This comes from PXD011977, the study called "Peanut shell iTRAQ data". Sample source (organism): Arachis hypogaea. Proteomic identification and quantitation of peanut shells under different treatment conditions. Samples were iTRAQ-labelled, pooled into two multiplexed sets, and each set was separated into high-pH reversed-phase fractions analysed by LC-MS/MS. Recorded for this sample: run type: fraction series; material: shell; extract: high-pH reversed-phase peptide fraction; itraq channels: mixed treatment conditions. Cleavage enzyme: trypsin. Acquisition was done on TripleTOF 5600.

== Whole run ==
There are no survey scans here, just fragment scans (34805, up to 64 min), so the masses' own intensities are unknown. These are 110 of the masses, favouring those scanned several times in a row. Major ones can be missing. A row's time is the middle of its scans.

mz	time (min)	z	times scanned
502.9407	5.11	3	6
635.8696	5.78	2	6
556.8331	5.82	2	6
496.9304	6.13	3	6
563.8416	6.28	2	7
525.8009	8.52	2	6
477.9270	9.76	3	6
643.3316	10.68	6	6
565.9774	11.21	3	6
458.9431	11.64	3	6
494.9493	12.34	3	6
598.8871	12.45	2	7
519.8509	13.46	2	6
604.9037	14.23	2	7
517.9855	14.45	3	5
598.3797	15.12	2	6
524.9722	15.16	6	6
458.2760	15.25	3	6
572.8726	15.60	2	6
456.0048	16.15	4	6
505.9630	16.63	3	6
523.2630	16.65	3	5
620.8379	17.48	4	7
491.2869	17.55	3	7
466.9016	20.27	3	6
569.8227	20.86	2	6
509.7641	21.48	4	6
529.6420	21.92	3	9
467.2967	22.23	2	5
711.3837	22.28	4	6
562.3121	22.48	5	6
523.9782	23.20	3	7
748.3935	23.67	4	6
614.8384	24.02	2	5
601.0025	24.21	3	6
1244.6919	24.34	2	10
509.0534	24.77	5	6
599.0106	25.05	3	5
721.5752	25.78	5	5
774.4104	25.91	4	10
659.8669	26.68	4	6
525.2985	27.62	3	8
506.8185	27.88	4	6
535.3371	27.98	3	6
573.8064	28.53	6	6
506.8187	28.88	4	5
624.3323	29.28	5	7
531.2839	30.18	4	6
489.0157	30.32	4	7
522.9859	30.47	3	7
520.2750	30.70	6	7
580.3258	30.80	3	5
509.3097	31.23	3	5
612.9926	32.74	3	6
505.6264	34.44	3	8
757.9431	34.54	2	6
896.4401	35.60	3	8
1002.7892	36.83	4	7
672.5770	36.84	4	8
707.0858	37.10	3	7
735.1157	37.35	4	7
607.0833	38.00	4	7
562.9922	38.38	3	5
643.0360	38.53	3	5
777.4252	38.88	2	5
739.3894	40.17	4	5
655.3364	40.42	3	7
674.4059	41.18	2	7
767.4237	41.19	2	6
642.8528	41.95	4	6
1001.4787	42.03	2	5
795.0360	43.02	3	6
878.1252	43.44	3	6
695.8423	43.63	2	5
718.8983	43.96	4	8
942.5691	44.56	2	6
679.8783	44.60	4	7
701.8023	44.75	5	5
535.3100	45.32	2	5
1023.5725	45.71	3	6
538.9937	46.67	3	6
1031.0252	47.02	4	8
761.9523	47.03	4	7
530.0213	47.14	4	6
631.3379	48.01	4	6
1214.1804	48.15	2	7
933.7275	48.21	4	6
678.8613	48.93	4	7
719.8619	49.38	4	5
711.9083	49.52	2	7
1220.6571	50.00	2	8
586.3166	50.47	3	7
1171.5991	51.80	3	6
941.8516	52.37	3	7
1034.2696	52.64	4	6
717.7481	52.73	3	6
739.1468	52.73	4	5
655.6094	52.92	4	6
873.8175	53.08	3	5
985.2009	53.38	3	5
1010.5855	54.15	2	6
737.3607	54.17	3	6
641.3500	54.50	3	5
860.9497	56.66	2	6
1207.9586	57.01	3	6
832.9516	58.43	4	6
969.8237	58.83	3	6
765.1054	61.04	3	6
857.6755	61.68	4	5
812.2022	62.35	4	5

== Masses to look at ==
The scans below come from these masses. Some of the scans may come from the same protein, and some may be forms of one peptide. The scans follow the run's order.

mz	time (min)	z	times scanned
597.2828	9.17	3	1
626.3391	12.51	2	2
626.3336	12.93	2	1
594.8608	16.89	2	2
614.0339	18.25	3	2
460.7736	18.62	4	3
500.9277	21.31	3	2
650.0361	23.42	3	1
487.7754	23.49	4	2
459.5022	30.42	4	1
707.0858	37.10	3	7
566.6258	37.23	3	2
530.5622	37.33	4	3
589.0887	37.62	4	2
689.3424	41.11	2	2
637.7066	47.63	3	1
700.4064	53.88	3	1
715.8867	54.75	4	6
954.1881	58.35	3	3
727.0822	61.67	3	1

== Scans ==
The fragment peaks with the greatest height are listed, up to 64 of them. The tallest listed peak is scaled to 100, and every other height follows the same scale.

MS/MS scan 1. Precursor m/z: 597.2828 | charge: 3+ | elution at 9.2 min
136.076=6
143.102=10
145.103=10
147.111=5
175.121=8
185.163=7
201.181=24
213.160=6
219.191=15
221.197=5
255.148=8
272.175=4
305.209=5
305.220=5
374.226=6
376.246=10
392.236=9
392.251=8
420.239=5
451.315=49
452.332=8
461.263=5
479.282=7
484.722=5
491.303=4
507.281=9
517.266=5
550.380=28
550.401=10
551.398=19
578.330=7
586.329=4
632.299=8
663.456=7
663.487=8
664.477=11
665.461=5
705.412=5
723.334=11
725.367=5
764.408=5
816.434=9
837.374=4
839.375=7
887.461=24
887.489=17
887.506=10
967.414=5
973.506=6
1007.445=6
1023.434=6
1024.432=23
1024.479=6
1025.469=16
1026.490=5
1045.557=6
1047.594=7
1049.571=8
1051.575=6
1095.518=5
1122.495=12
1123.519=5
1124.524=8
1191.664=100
Suggested sequence: [iTRAQ8plex]-SVSEGGSSYDNLDR, probability 0.90
Annotated peaks:
ion	m/z
Imm-Y	136.076
y1	175.121
b1	392.251
b2	491.303
y4	517.266
y5	632.299
b5	764.408

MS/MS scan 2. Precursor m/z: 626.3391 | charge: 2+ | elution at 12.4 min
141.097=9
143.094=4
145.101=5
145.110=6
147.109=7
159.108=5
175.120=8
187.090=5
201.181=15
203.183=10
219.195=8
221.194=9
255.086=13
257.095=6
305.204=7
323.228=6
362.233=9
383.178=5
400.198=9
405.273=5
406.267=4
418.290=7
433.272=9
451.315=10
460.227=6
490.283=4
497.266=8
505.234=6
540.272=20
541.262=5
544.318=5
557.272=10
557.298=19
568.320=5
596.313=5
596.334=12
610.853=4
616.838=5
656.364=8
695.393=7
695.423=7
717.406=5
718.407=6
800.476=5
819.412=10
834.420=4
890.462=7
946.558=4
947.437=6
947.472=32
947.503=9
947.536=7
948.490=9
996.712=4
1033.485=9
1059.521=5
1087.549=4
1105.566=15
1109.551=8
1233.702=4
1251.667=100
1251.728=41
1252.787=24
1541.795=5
Suggested sequence: [iTRAQ8plex]-GAYVPPGMR, probability 0.90
Annotated peaks:
ion	m/z
y1	175.120
b1	362.233
a2	405.273
b2	433.272
y4	460.227
b3	596.334
y6	656.364
b4	695.393
y7	819.412
y8	890.462

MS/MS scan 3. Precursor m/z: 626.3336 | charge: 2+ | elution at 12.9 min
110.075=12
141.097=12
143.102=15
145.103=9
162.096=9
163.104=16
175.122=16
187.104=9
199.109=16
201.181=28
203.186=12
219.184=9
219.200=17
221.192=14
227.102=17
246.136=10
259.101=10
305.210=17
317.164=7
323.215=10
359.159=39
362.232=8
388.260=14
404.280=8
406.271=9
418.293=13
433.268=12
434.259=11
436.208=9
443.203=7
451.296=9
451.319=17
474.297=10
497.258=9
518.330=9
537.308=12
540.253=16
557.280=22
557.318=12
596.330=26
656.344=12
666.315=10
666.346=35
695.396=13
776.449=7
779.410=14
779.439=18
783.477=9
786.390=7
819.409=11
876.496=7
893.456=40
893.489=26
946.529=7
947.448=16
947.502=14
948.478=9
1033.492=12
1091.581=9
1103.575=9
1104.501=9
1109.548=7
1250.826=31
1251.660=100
The same precursor as scan 2. Shared peaks include that scan's b1, b2, b3, b4, y1 and y7.
Suggested sequence: [iTRAQ8plex]-GAYVPPGMR, probability 0.99
Annotated peaks:
ion	m/z
y1	175.122
cleaved tag	305.210
b1	362.232
b2	433.268
y4-NH3	443.203
y5-NH3	540.253
y5	557.280
b3	596.330
y6	656.344
b4	695.396
y7	819.409
b7	946.529

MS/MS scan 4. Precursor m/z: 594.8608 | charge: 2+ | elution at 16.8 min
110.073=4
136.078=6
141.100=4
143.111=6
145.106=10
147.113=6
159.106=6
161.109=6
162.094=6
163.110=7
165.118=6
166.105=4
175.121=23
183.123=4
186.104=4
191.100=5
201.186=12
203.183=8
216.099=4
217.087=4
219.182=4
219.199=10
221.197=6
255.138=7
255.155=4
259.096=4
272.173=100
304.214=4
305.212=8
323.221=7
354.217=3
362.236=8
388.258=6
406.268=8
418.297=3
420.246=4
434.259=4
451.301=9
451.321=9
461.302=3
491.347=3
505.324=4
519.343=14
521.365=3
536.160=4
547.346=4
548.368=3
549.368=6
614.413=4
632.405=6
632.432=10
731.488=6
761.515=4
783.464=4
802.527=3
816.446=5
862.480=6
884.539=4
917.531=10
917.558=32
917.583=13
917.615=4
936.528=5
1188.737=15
Suggested sequence: [iTRAQ8plex]-TLLVADPR, probability 0.75 or none of these, probability 0.25
Annotated peaks:
ion	m/z
y1	175.121
y2	272.173
cleaved tag	305.212
b1	406.268
a2	491.347
b2	519.343
b3-H2O	614.413
b3	632.432
b4	731.488
y7	783.464
b5	802.527
b6	917.558

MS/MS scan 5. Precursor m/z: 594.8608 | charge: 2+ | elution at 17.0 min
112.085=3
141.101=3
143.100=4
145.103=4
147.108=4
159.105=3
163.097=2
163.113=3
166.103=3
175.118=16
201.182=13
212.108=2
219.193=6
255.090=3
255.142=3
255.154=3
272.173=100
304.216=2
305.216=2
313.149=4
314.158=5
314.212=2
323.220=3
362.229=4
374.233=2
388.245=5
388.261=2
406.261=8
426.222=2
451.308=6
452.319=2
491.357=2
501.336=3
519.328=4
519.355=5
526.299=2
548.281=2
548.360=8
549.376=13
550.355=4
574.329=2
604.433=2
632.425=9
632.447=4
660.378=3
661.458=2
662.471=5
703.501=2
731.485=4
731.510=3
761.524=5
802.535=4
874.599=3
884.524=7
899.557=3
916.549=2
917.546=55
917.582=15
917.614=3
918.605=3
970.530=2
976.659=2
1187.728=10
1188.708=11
Suggested sequence: [iTRAQ8plex]-TLLVADPR, probability 0.70 or none of these, probability 0.30
Annotated peaks:
ion	m/z
Imm-R-NH3	112.085
y1	175.118
y2-NH3	255.142
y2	272.173
b1	406.261
a2	491.357
b2-H2O	501.336
a3	604.433
b3	632.425
a4	703.501
b4	731.485
b5	802.535
b6-H2O	899.557
b6	917.546

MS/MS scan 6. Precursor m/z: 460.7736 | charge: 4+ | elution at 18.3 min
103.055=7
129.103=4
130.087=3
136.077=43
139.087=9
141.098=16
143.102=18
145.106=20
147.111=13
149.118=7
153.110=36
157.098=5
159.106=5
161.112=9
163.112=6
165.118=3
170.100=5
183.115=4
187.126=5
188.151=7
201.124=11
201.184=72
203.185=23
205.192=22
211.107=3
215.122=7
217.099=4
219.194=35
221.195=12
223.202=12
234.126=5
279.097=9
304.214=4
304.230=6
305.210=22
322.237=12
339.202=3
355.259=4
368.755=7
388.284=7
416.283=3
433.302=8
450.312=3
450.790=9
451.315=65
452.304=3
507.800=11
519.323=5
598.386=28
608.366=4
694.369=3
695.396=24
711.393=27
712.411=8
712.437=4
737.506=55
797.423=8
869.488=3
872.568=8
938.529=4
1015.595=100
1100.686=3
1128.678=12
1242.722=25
Suggested sequence: [iTRAQ8plex]-K[iTRAQ8plex]YDLNFK[iTRAQ8plex], probability 0.99
Annotated peaks:
ion	m/z
Imm-Y	136.077
int. YD	279.097
cleaved tag	305.210
y1-H2O	433.302
b2++	450.790
y1	451.315
y2	598.386
b6++	695.396
b1	737.506
a2	872.568
b3	1015.595
a4	1100.686
b4	1128.678
b5	1242.722

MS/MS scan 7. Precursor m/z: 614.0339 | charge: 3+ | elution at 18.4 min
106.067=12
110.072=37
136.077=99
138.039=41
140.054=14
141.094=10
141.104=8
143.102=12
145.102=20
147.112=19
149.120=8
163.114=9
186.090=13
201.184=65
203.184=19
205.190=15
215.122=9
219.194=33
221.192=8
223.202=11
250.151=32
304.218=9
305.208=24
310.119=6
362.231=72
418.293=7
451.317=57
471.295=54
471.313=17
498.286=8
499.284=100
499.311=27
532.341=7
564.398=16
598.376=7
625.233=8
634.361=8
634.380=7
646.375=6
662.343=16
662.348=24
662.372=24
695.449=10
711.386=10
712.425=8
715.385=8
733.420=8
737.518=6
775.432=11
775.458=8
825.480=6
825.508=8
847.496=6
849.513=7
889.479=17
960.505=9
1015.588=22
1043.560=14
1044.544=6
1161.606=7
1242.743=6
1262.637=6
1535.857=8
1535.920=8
The same neutral mass as scan 6, in a different charge state and at about the same time. Recurring here: scan 6's b1, b3, b5, y1 and y2.
Suggested sequence: [iTRAQ8plex]-K[iTRAQ8plex]YDLNFK[iTRAQ8plex], probability 0.95
Annotated peaks:
ion	m/z
Imm-Y	136.077
cleaved tag	305.208
y1	451.317
y2	598.376
y3	712.425
b1	737.518
y4	825.508
b3	1015.588
b5	1242.743

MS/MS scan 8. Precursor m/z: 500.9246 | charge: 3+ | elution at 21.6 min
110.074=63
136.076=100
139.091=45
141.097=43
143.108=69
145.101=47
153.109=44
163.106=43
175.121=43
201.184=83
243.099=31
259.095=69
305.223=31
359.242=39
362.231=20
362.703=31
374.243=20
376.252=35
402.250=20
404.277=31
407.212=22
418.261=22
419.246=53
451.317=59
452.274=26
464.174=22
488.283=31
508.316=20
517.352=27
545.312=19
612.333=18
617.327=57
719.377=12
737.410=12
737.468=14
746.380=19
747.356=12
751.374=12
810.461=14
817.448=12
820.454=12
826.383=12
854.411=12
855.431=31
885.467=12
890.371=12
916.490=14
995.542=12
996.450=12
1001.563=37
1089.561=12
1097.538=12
Suggested sequence: [iTRAQ8plex]-VTSYEEEALR, probability 0.99
Annotated peaks:
ion	m/z
Imm-Y	136.076
y1	175.121
y3	359.242
b1	404.277
y4	488.283
y5	617.327
b4-H2O	737.410
y6	746.380
y8	996.450

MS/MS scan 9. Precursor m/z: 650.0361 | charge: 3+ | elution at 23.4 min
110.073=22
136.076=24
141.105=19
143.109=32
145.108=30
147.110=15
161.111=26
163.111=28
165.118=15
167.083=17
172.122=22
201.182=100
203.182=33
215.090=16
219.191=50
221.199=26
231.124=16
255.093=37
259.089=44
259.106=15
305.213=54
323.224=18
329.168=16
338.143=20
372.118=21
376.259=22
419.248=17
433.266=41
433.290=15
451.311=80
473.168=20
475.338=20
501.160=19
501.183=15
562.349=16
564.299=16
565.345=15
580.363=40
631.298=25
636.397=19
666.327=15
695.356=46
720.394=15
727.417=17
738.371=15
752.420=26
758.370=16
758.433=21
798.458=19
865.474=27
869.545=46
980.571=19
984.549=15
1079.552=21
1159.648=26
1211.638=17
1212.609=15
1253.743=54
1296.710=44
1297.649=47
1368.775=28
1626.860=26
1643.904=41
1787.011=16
Suggested sequence: [iTRAQ8plex]-QFN[Deamidated]GLVDVYRK[iTRAQ8plex], probability 0.98
Annotated peaks:
ion	m/z
Imm-Y	136.076
b1	433.266
y1	451.311
b3	695.356
y10++	758.433
b5	865.474
y4	869.545
b7	1079.552
y8	1253.743
y9	1368.775

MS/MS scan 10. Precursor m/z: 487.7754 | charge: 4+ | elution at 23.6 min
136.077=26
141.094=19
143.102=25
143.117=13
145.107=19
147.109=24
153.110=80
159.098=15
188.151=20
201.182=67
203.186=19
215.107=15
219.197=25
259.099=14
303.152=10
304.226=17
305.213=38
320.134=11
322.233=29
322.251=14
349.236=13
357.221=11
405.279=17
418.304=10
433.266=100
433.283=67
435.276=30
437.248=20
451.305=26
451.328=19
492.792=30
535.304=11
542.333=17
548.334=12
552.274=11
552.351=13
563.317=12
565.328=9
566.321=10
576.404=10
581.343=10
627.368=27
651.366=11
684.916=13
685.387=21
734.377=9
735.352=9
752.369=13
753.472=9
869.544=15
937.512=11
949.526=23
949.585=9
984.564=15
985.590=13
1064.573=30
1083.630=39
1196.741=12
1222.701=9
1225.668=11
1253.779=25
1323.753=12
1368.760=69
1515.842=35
Same neutral mass as scan 9, at another charge and at about the same time. The peaks in common include that scan's b1, y4 and y9.
Suggested sequence: [iTRAQ8plex]-QFN[Deamidated]GLVDVYRK[iTRAQ8plex], probability 0.95
Annotated peaks:
ion	m/z
Imm-Y	136.077
a1	405.279
b1	433.266
y4++	435.276
y5++	492.792
y6++	542.333
a2	552.351
b2-NH3	563.317
y8++	627.368
b4-H2O	734.377
b4-NH3	735.352
b4	752.369
y4	869.544
y5	984.564
y6	1083.630
y7	1196.741
y9	1368.760
y10	1515.842

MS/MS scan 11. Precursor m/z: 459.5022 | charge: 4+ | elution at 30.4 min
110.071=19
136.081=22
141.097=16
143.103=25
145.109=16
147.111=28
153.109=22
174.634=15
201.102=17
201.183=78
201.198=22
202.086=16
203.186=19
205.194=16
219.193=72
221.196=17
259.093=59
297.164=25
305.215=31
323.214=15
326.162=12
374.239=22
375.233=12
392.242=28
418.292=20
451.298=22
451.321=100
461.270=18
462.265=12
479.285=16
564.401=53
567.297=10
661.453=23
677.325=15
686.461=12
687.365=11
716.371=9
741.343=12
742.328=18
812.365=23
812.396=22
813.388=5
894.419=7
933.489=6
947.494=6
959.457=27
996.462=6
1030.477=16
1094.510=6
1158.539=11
Suggested sequence: [iTRAQ8plex]-SSM[Oxidation]DAFAQILK[iTRAQ8plex], probability 0.99
Annotated peaks:
ion	m/z
cleaved tag	305.215
b1	392.242
y1	451.321
b2-H2O	461.270
b2	479.285
y2	564.401
b4	741.343
b5	812.365
b6	959.457
b7	1030.477
b8	1158.539

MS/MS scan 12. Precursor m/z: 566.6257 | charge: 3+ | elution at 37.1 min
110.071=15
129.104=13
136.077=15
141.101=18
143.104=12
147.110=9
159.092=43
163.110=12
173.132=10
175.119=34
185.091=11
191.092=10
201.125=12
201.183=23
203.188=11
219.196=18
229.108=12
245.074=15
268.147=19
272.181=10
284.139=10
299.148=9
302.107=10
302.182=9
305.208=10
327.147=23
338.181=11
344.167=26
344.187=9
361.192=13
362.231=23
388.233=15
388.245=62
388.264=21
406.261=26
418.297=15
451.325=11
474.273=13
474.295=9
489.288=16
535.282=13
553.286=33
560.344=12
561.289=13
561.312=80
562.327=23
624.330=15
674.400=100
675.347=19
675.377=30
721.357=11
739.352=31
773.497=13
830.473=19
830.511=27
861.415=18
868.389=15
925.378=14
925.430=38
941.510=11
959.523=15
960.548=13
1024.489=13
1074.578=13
Suggested sequence: [iTRAQ8plex]-TM[Oxidation]ADEGVISLWR, probability 0.99
Annotated peaks:
ion	m/z
Imm-W	159.092
y1	175.119
int. DE	245.074
y2-NH3	344.167
y2	361.192
b1	406.261
y3	474.273
b2-H2O	535.282
b2	553.286
y4	561.312
b3	624.330
y5	674.400
b4-H2O	721.357
b4	739.352
y7	830.473
b5	868.389
b6	925.430
y8-H2O	941.510
y8	959.523
b7	1024.489
y9	1074.578

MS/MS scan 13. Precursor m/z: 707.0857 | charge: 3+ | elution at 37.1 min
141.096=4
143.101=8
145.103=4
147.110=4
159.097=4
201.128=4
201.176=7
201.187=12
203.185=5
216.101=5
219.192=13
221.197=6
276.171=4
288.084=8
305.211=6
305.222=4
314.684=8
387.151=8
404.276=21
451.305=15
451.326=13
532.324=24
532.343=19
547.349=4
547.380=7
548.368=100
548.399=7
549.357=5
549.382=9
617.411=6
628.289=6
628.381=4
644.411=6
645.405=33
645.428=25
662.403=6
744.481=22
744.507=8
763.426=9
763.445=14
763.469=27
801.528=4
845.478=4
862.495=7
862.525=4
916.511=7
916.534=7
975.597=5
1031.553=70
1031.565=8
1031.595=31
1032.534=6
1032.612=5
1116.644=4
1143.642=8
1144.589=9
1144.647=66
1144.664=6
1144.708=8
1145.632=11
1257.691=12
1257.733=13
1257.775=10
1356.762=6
Suggested sequence: [iTRAQ8plex]-VQIVGDDLLVTNPK[iTRAQ8plex], probability 0.99
Annotated peaks:
ion	m/z
int. GDD	288.084
cleaved tag	305.211
int. VGDD	387.151
b1	404.276
y1	451.326
b2	532.343
y2	548.368
b3	645.428
y3	662.403
b4	744.481
y4	763.469
b5	801.528
y5	862.525
b6	916.534
y6	975.597
b7	1031.565
b8	1144.647
b9	1257.733

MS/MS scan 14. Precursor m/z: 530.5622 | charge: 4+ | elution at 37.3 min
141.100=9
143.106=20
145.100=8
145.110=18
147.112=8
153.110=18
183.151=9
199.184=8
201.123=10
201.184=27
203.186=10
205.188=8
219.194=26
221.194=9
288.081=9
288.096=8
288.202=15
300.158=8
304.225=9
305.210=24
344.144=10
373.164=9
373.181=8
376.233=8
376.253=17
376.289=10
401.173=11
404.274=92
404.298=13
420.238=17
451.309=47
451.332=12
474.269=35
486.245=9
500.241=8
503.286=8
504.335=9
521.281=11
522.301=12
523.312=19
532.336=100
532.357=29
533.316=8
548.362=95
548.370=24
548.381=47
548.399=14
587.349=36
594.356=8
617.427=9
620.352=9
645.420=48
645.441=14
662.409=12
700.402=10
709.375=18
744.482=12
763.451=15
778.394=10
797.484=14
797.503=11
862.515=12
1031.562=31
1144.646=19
The same neutral mass as scan 13, at another charge and at about the same time. The peaks in common include scan 13's b2, b3, b4, b7, b8, y2, y3 and y5.
Suggested sequence: [iTRAQ8plex]-VQIVGDDLLVTNPK[iTRAQ8plex], probability 0.99
Annotated peaks:
ion	m/z
int. GDD	288.081
cleaved tag	305.210
int. DDL	344.144
a1	376.289
b1	404.274
y1	451.309
a2	504.335
b2	532.336
y2	548.370
a3	617.427
b3	645.420
y3	662.409
b4	744.482
y4	763.451
y5	862.515
b7	1031.562
b8	1144.646

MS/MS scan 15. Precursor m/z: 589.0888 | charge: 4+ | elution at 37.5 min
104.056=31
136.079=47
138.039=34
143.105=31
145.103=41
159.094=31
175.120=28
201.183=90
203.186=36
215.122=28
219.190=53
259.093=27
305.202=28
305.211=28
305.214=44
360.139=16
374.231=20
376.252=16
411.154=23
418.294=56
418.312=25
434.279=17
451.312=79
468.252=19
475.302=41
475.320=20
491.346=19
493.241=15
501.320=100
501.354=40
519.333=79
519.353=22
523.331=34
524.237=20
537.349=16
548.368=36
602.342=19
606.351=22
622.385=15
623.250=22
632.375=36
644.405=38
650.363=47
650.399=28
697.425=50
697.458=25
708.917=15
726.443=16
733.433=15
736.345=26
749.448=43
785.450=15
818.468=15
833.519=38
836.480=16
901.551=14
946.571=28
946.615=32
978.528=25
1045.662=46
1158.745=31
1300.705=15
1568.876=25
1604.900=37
Suggested sequence: [iTRAQ8plex]-LTMVSTEEIVLERPK[iTRAQ8plex], probability 0.99
Annotated peaks:
ion	m/z
cleaved tag	305.211
int. TEE	360.139
b1	418.294
y1	451.312
a2	491.346
b2	519.333
y6++	523.331
y2	548.368
a3	622.385
b3-H2O	632.375
y8++	644.405
y9++	708.917
b4	749.448
b5-H2O	818.468
y4	833.519
b5	836.480
y6	1045.662
y7	1158.745
y11	1604.900

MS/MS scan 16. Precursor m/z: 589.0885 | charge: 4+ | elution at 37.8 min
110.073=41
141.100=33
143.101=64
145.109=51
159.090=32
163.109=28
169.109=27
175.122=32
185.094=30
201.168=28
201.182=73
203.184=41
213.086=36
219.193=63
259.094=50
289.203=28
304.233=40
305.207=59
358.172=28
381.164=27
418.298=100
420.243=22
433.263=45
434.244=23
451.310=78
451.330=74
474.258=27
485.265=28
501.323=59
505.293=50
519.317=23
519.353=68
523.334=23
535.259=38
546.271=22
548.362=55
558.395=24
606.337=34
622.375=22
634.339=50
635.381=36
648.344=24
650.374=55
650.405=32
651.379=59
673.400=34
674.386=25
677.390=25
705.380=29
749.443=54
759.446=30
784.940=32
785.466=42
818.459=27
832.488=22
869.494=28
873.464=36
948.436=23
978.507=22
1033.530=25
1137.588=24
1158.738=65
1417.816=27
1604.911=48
The same precursor as scan 15 and at about the same time. Shared peaks include that scan's b1, b4, y1, y2, y6++, y7 and y11.
Suggested sequence: [iTRAQ8plex]-LTMVSTEEIVLERPK[iTRAQ8plex], probability 0.99
Annotated peaks:
ion	m/z
b1	418.298
y1	451.310
b2-H2O	501.323
b2	519.353
y6++	523.334
y2	548.362
a3	622.375
y8-H2O++	635.381
b3	650.374
b4	749.443
y10++	759.446
b5-H2O	818.459
y7	1158.738
y11	1604.911

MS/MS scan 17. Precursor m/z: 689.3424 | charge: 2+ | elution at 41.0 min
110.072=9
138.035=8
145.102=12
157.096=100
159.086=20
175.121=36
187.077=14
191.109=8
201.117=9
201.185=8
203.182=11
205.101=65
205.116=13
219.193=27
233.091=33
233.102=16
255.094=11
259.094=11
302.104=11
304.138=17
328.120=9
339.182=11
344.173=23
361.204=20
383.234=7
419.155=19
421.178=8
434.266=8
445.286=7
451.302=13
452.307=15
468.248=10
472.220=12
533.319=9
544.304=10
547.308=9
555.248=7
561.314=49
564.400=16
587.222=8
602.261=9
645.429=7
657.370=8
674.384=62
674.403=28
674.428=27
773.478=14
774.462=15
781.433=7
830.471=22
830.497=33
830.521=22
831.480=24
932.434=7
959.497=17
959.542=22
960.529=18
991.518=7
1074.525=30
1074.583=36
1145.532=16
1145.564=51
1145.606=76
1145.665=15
Relative to scan 12, the neutral mass is about 320.19 Da lighter. The peaks in common include that scan's y1, y4, y5, y8 and y9. Moved by the same mass: that scan's b3 to 304.138.
Suggested sequence: TMADEGVISLWR, probability 0.99
Annotated peaks:
ion	m/z
y1	175.121
a2	205.101
b2	233.091
int. DEG	302.104
b3	304.138
y2-NH3	344.173
y2	361.204
b4	419.155
y4-NH3	544.304
y4	561.314
b6-H2O	587.222
y5-NH3	657.370
y5	674.403
y6	773.478
y7	830.497
y8	959.542
y9	1074.583
y10	1145.606

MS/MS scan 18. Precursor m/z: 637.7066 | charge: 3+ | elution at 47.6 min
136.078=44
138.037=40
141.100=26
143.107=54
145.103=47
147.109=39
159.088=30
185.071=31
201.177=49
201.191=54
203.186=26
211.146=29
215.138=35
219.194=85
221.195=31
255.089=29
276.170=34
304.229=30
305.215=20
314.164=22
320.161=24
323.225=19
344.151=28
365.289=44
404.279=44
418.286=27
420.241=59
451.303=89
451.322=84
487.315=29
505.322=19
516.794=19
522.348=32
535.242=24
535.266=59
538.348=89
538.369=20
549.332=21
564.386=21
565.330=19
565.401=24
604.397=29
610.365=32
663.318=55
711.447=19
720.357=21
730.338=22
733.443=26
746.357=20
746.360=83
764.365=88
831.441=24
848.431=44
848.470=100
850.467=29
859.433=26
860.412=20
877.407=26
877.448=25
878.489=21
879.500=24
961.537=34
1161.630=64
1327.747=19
Suggested sequence: [iTRAQ8plex]-VTVEDIAEIVSK[iTRAQ8plex], probability 0.99
Annotated peaks:
ion	m/z
cleaved tag	305.215
b1	404.279
y1	451.322
b2-H2O	487.315
b2	505.322
y2	538.348
b3	604.397
b4	733.443
b5	848.470
b6	961.537
b8	1161.630

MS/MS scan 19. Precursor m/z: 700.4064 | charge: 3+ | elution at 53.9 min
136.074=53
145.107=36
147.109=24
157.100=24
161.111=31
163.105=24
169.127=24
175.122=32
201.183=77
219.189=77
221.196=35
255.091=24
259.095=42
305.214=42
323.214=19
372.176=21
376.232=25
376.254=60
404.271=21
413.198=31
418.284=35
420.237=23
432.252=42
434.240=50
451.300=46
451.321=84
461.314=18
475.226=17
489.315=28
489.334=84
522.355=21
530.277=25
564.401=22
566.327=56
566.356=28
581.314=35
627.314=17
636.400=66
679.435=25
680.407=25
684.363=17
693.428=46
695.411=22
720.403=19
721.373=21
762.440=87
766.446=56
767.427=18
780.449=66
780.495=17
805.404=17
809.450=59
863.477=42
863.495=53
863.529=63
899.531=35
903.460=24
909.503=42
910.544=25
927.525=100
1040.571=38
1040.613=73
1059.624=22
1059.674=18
Suggested sequence: [iTRAQ8plex]-ALFGSFLPVPSLDK[iTRAQ8plex], probability 0.99
Annotated peaks:
ion	m/z
cleaved tag	305.214
b1	376.254
y5++	432.252
y1	451.321
b2	489.334
y2	566.356
b3	636.400
y3	679.435
b4	693.428
y10-NH3++	695.411
b5-H2O	762.440
b5	780.449
y5	863.529
a6	899.531
b6-H2O	909.503
b6	927.525
b7	1040.613
y7	1059.624

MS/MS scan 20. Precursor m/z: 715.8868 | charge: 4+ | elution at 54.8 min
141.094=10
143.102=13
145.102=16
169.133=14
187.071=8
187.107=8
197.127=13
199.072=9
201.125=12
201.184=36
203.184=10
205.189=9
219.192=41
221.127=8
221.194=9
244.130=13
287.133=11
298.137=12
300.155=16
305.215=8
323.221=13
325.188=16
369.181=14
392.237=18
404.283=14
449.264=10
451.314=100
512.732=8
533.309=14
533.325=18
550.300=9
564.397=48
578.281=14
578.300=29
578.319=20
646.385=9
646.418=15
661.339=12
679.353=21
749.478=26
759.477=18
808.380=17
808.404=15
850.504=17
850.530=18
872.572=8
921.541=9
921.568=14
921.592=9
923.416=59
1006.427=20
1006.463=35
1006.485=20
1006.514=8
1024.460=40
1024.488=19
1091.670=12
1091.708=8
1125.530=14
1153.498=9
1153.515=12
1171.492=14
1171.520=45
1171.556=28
Suggested sequence: [iTRAQ8plex]-SGETEDTFIADLSVGLATGQIK[iTRAQ8plex], probability 0.99
Annotated peaks:
ion	m/z
int. GE	187.071
int. SV	187.107
int. TGQ	287.133
int. IAD	300.155
b1	392.237
b2	449.264
y1	451.314
a3	550.300
y2	564.397
b3	578.300
b4-H2O	661.339
b4	679.353
y4	749.478
b5	808.404
y5	850.530
y6	921.568
b6	923.416
b7-H2O	1006.463
b7	1024.460
y8	1091.670
b8-H2O	1153.515
b8	1171.556

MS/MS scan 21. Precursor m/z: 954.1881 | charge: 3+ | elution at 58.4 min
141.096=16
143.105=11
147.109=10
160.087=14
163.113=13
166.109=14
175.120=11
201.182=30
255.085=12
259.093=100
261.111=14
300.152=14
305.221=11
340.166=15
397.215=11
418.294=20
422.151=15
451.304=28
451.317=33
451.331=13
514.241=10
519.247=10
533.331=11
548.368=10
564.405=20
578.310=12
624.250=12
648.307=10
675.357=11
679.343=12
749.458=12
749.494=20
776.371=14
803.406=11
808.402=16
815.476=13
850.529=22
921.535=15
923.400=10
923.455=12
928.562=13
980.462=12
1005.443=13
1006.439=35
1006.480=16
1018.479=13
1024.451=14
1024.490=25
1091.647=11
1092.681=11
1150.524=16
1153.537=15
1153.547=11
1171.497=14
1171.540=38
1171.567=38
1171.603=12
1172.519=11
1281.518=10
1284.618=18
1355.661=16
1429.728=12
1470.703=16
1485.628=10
Same neutral mass as scan 20, at another charge, but 4 min later. Recurring here: that scan's b3, b5, b8, y1, y2, y4 and y5.
Suggested sequence: [iTRAQ8plex]-SGETEDTFIADLSVGLATGQIK[iTRAQ8plex], probability 0.99
Annotated peaks:
ion	m/z
y1	451.317
y2	564.405
b3	578.310
y4	749.494
b5	808.402
y5	850.529
b7-H2O	1006.480
b7	1024.490
b8-H2O	1153.537
b8	1171.540
b9	1284.618
b10	1355.661
b11	1470.703

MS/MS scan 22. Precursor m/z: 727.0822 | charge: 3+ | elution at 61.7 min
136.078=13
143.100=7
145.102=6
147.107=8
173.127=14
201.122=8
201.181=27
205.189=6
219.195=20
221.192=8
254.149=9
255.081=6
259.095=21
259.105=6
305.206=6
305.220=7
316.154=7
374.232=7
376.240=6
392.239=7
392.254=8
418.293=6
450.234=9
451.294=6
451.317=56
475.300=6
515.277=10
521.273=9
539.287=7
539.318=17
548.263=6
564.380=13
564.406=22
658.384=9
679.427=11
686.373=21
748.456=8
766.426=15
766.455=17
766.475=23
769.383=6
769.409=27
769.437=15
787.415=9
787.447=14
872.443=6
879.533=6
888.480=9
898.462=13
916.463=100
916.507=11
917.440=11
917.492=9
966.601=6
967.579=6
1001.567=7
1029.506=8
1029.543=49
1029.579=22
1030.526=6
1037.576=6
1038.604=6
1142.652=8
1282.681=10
Suggested sequence: [iTRAQ8plex]-SFFTEIIASISDIK[iTRAQ8plex], probability 0.99
Annotated peaks:
ion	m/z
int. SI-CO	173.127
int. SI	201.122
b1	392.239
y1	451.317
b2	539.318
y2	564.406
a3	658.384
y3	679.427
b3	686.373
y4-H2O	748.456
y4	766.455
b4-H2O	769.409
b4	787.415
y5	879.533
b5-H2O	898.462
b5	916.463
b6	1029.543
b7	1142.652
b9-H2O	1282.681

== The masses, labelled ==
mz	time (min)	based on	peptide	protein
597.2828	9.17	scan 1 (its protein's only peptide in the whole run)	[iTRAQ8plex]-SVSEGGSSYDNLDR	Glycosyltransferase (A0A444WVV9) (rests on one peptide)
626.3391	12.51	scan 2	[iTRAQ8plex]-GAYVPPGMR	Eukaryotic translation initiation factor 3 subunit G (A0A445DPD6)
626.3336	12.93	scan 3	[iTRAQ8plex]-GAYVPPGMR	Eukaryotic translation initiation factor 3 subunit G (A0A445DPD6)
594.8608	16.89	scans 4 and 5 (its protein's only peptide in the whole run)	[iTRAQ8plex]-TLLVADPR (uncertain)	40S ribosomal protein S16 (A0A444X3E3), if the peptide is right (rests on one peptide)
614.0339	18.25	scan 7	[iTRAQ8plex]-K[iTRAQ8plex]YDLNFK[iTRAQ8plex]	phosphopyruvate hydratase (A0A444YP26)
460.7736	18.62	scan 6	[iTRAQ8plex]-K[iTRAQ8plex]YDLNFK[iTRAQ8plex]	phosphopyruvate hydratase (A0A444YP26)
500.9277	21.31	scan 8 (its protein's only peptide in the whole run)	[iTRAQ8plex]-VTSYEEEALR	RING-type domain-containing protein (A0A444WY25) (rests on one peptide)
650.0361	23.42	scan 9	[iTRAQ8plex]-QFN[Deamidated]GLVDVYRK[iTRAQ8plex]	ADP,ATP carrier protein (A0A445BYZ0)
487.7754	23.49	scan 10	[iTRAQ8plex]-QFN[Deamidated]GLVDVYRK[iTRAQ8plex]	ADP,ATP carrier protein (A0A445BYZ0)
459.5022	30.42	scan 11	[iTRAQ8plex]-SSM[Oxidation]DAFAQILK[iTRAQ8plex]	ADP,ATP carrier protein (A0A445BYZ0)
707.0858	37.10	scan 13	[iTRAQ8plex]-VQIVGDDLLVTNPK[iTRAQ8plex]	phosphopyruvate hydratase (A0A444YP26)
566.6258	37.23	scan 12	[iTRAQ8plex]-TM[Oxidation]ADEGVISLWR	ADP,ATP carrier protein (A0A445BYZ0)
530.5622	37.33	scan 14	[iTRAQ8plex]-VQIVGDDLLVTNPK[iTRAQ8plex]	phosphopyruvate hydratase (A0A444YP26)
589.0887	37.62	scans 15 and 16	[iTRAQ8plex]-LTMVSTEEIVLERPK[iTRAQ8plex]	Eukaryotic translation initiation factor 3 subunit G (A0A445DPD6)
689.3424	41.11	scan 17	TMADEGVISLWR	ADP,ATP carrier protein (A0A445BYZ0)
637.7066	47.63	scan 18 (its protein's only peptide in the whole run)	[iTRAQ8plex]-VTVEDIAEIVSK[iTRAQ8plex]	Jacalin-type lectin domain-containing protein (A0A444ZPU9) (rests on one peptide)
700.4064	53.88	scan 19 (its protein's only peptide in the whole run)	[iTRAQ8plex]-ALFGSFLPVPSLDK[iTRAQ8plex]	urease (A0A445B9Q6) (rests on one peptide)
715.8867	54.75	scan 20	[iTRAQ8plex]-SGETEDTFIADLSVGLATGQIK[iTRAQ8plex]	phosphopyruvate hydratase (A0A444YP26)
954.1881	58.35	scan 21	[iTRAQ8plex]-SGETEDTFIADLSVGLATGQIK[iTRAQ8plex]	phosphopyruvate hydratase (A0A444YP26)
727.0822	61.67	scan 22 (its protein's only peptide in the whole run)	[iTRAQ8plex]-SFFTEIIASISDIK[iTRAQ8plex]	Serine/threonine-protein phosphatase 2A 55 kDa regulatory subunit B (A0A444XD35) (rests on one peptide)

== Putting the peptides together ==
- Scans 2, 3, 15 and 16: 2 peptides of Eukaryotic translation initiation factor 3 subunit G (Ahy_A03g011034, A0A445DPD6). These scans cover residues 104-118 and 191-199 of its 298 residues.
- Scans 6, 7, 13, 14, 20 and 21: 3 peptides of phosphopyruvate hydratase (Ahy_B06g082926, A0A444YP26). These scans cover residues 262-268, 322-335 and 382-403 of its 444 residues.
- Scans 9, 10, 11, 12 and 17: 3 peptides of ADP,ATP carrier protein (Ahy_A08g040348, A0A445BYZ0). These scans cover residues 448-459, 541-551 and 639-649 of its 694 residues.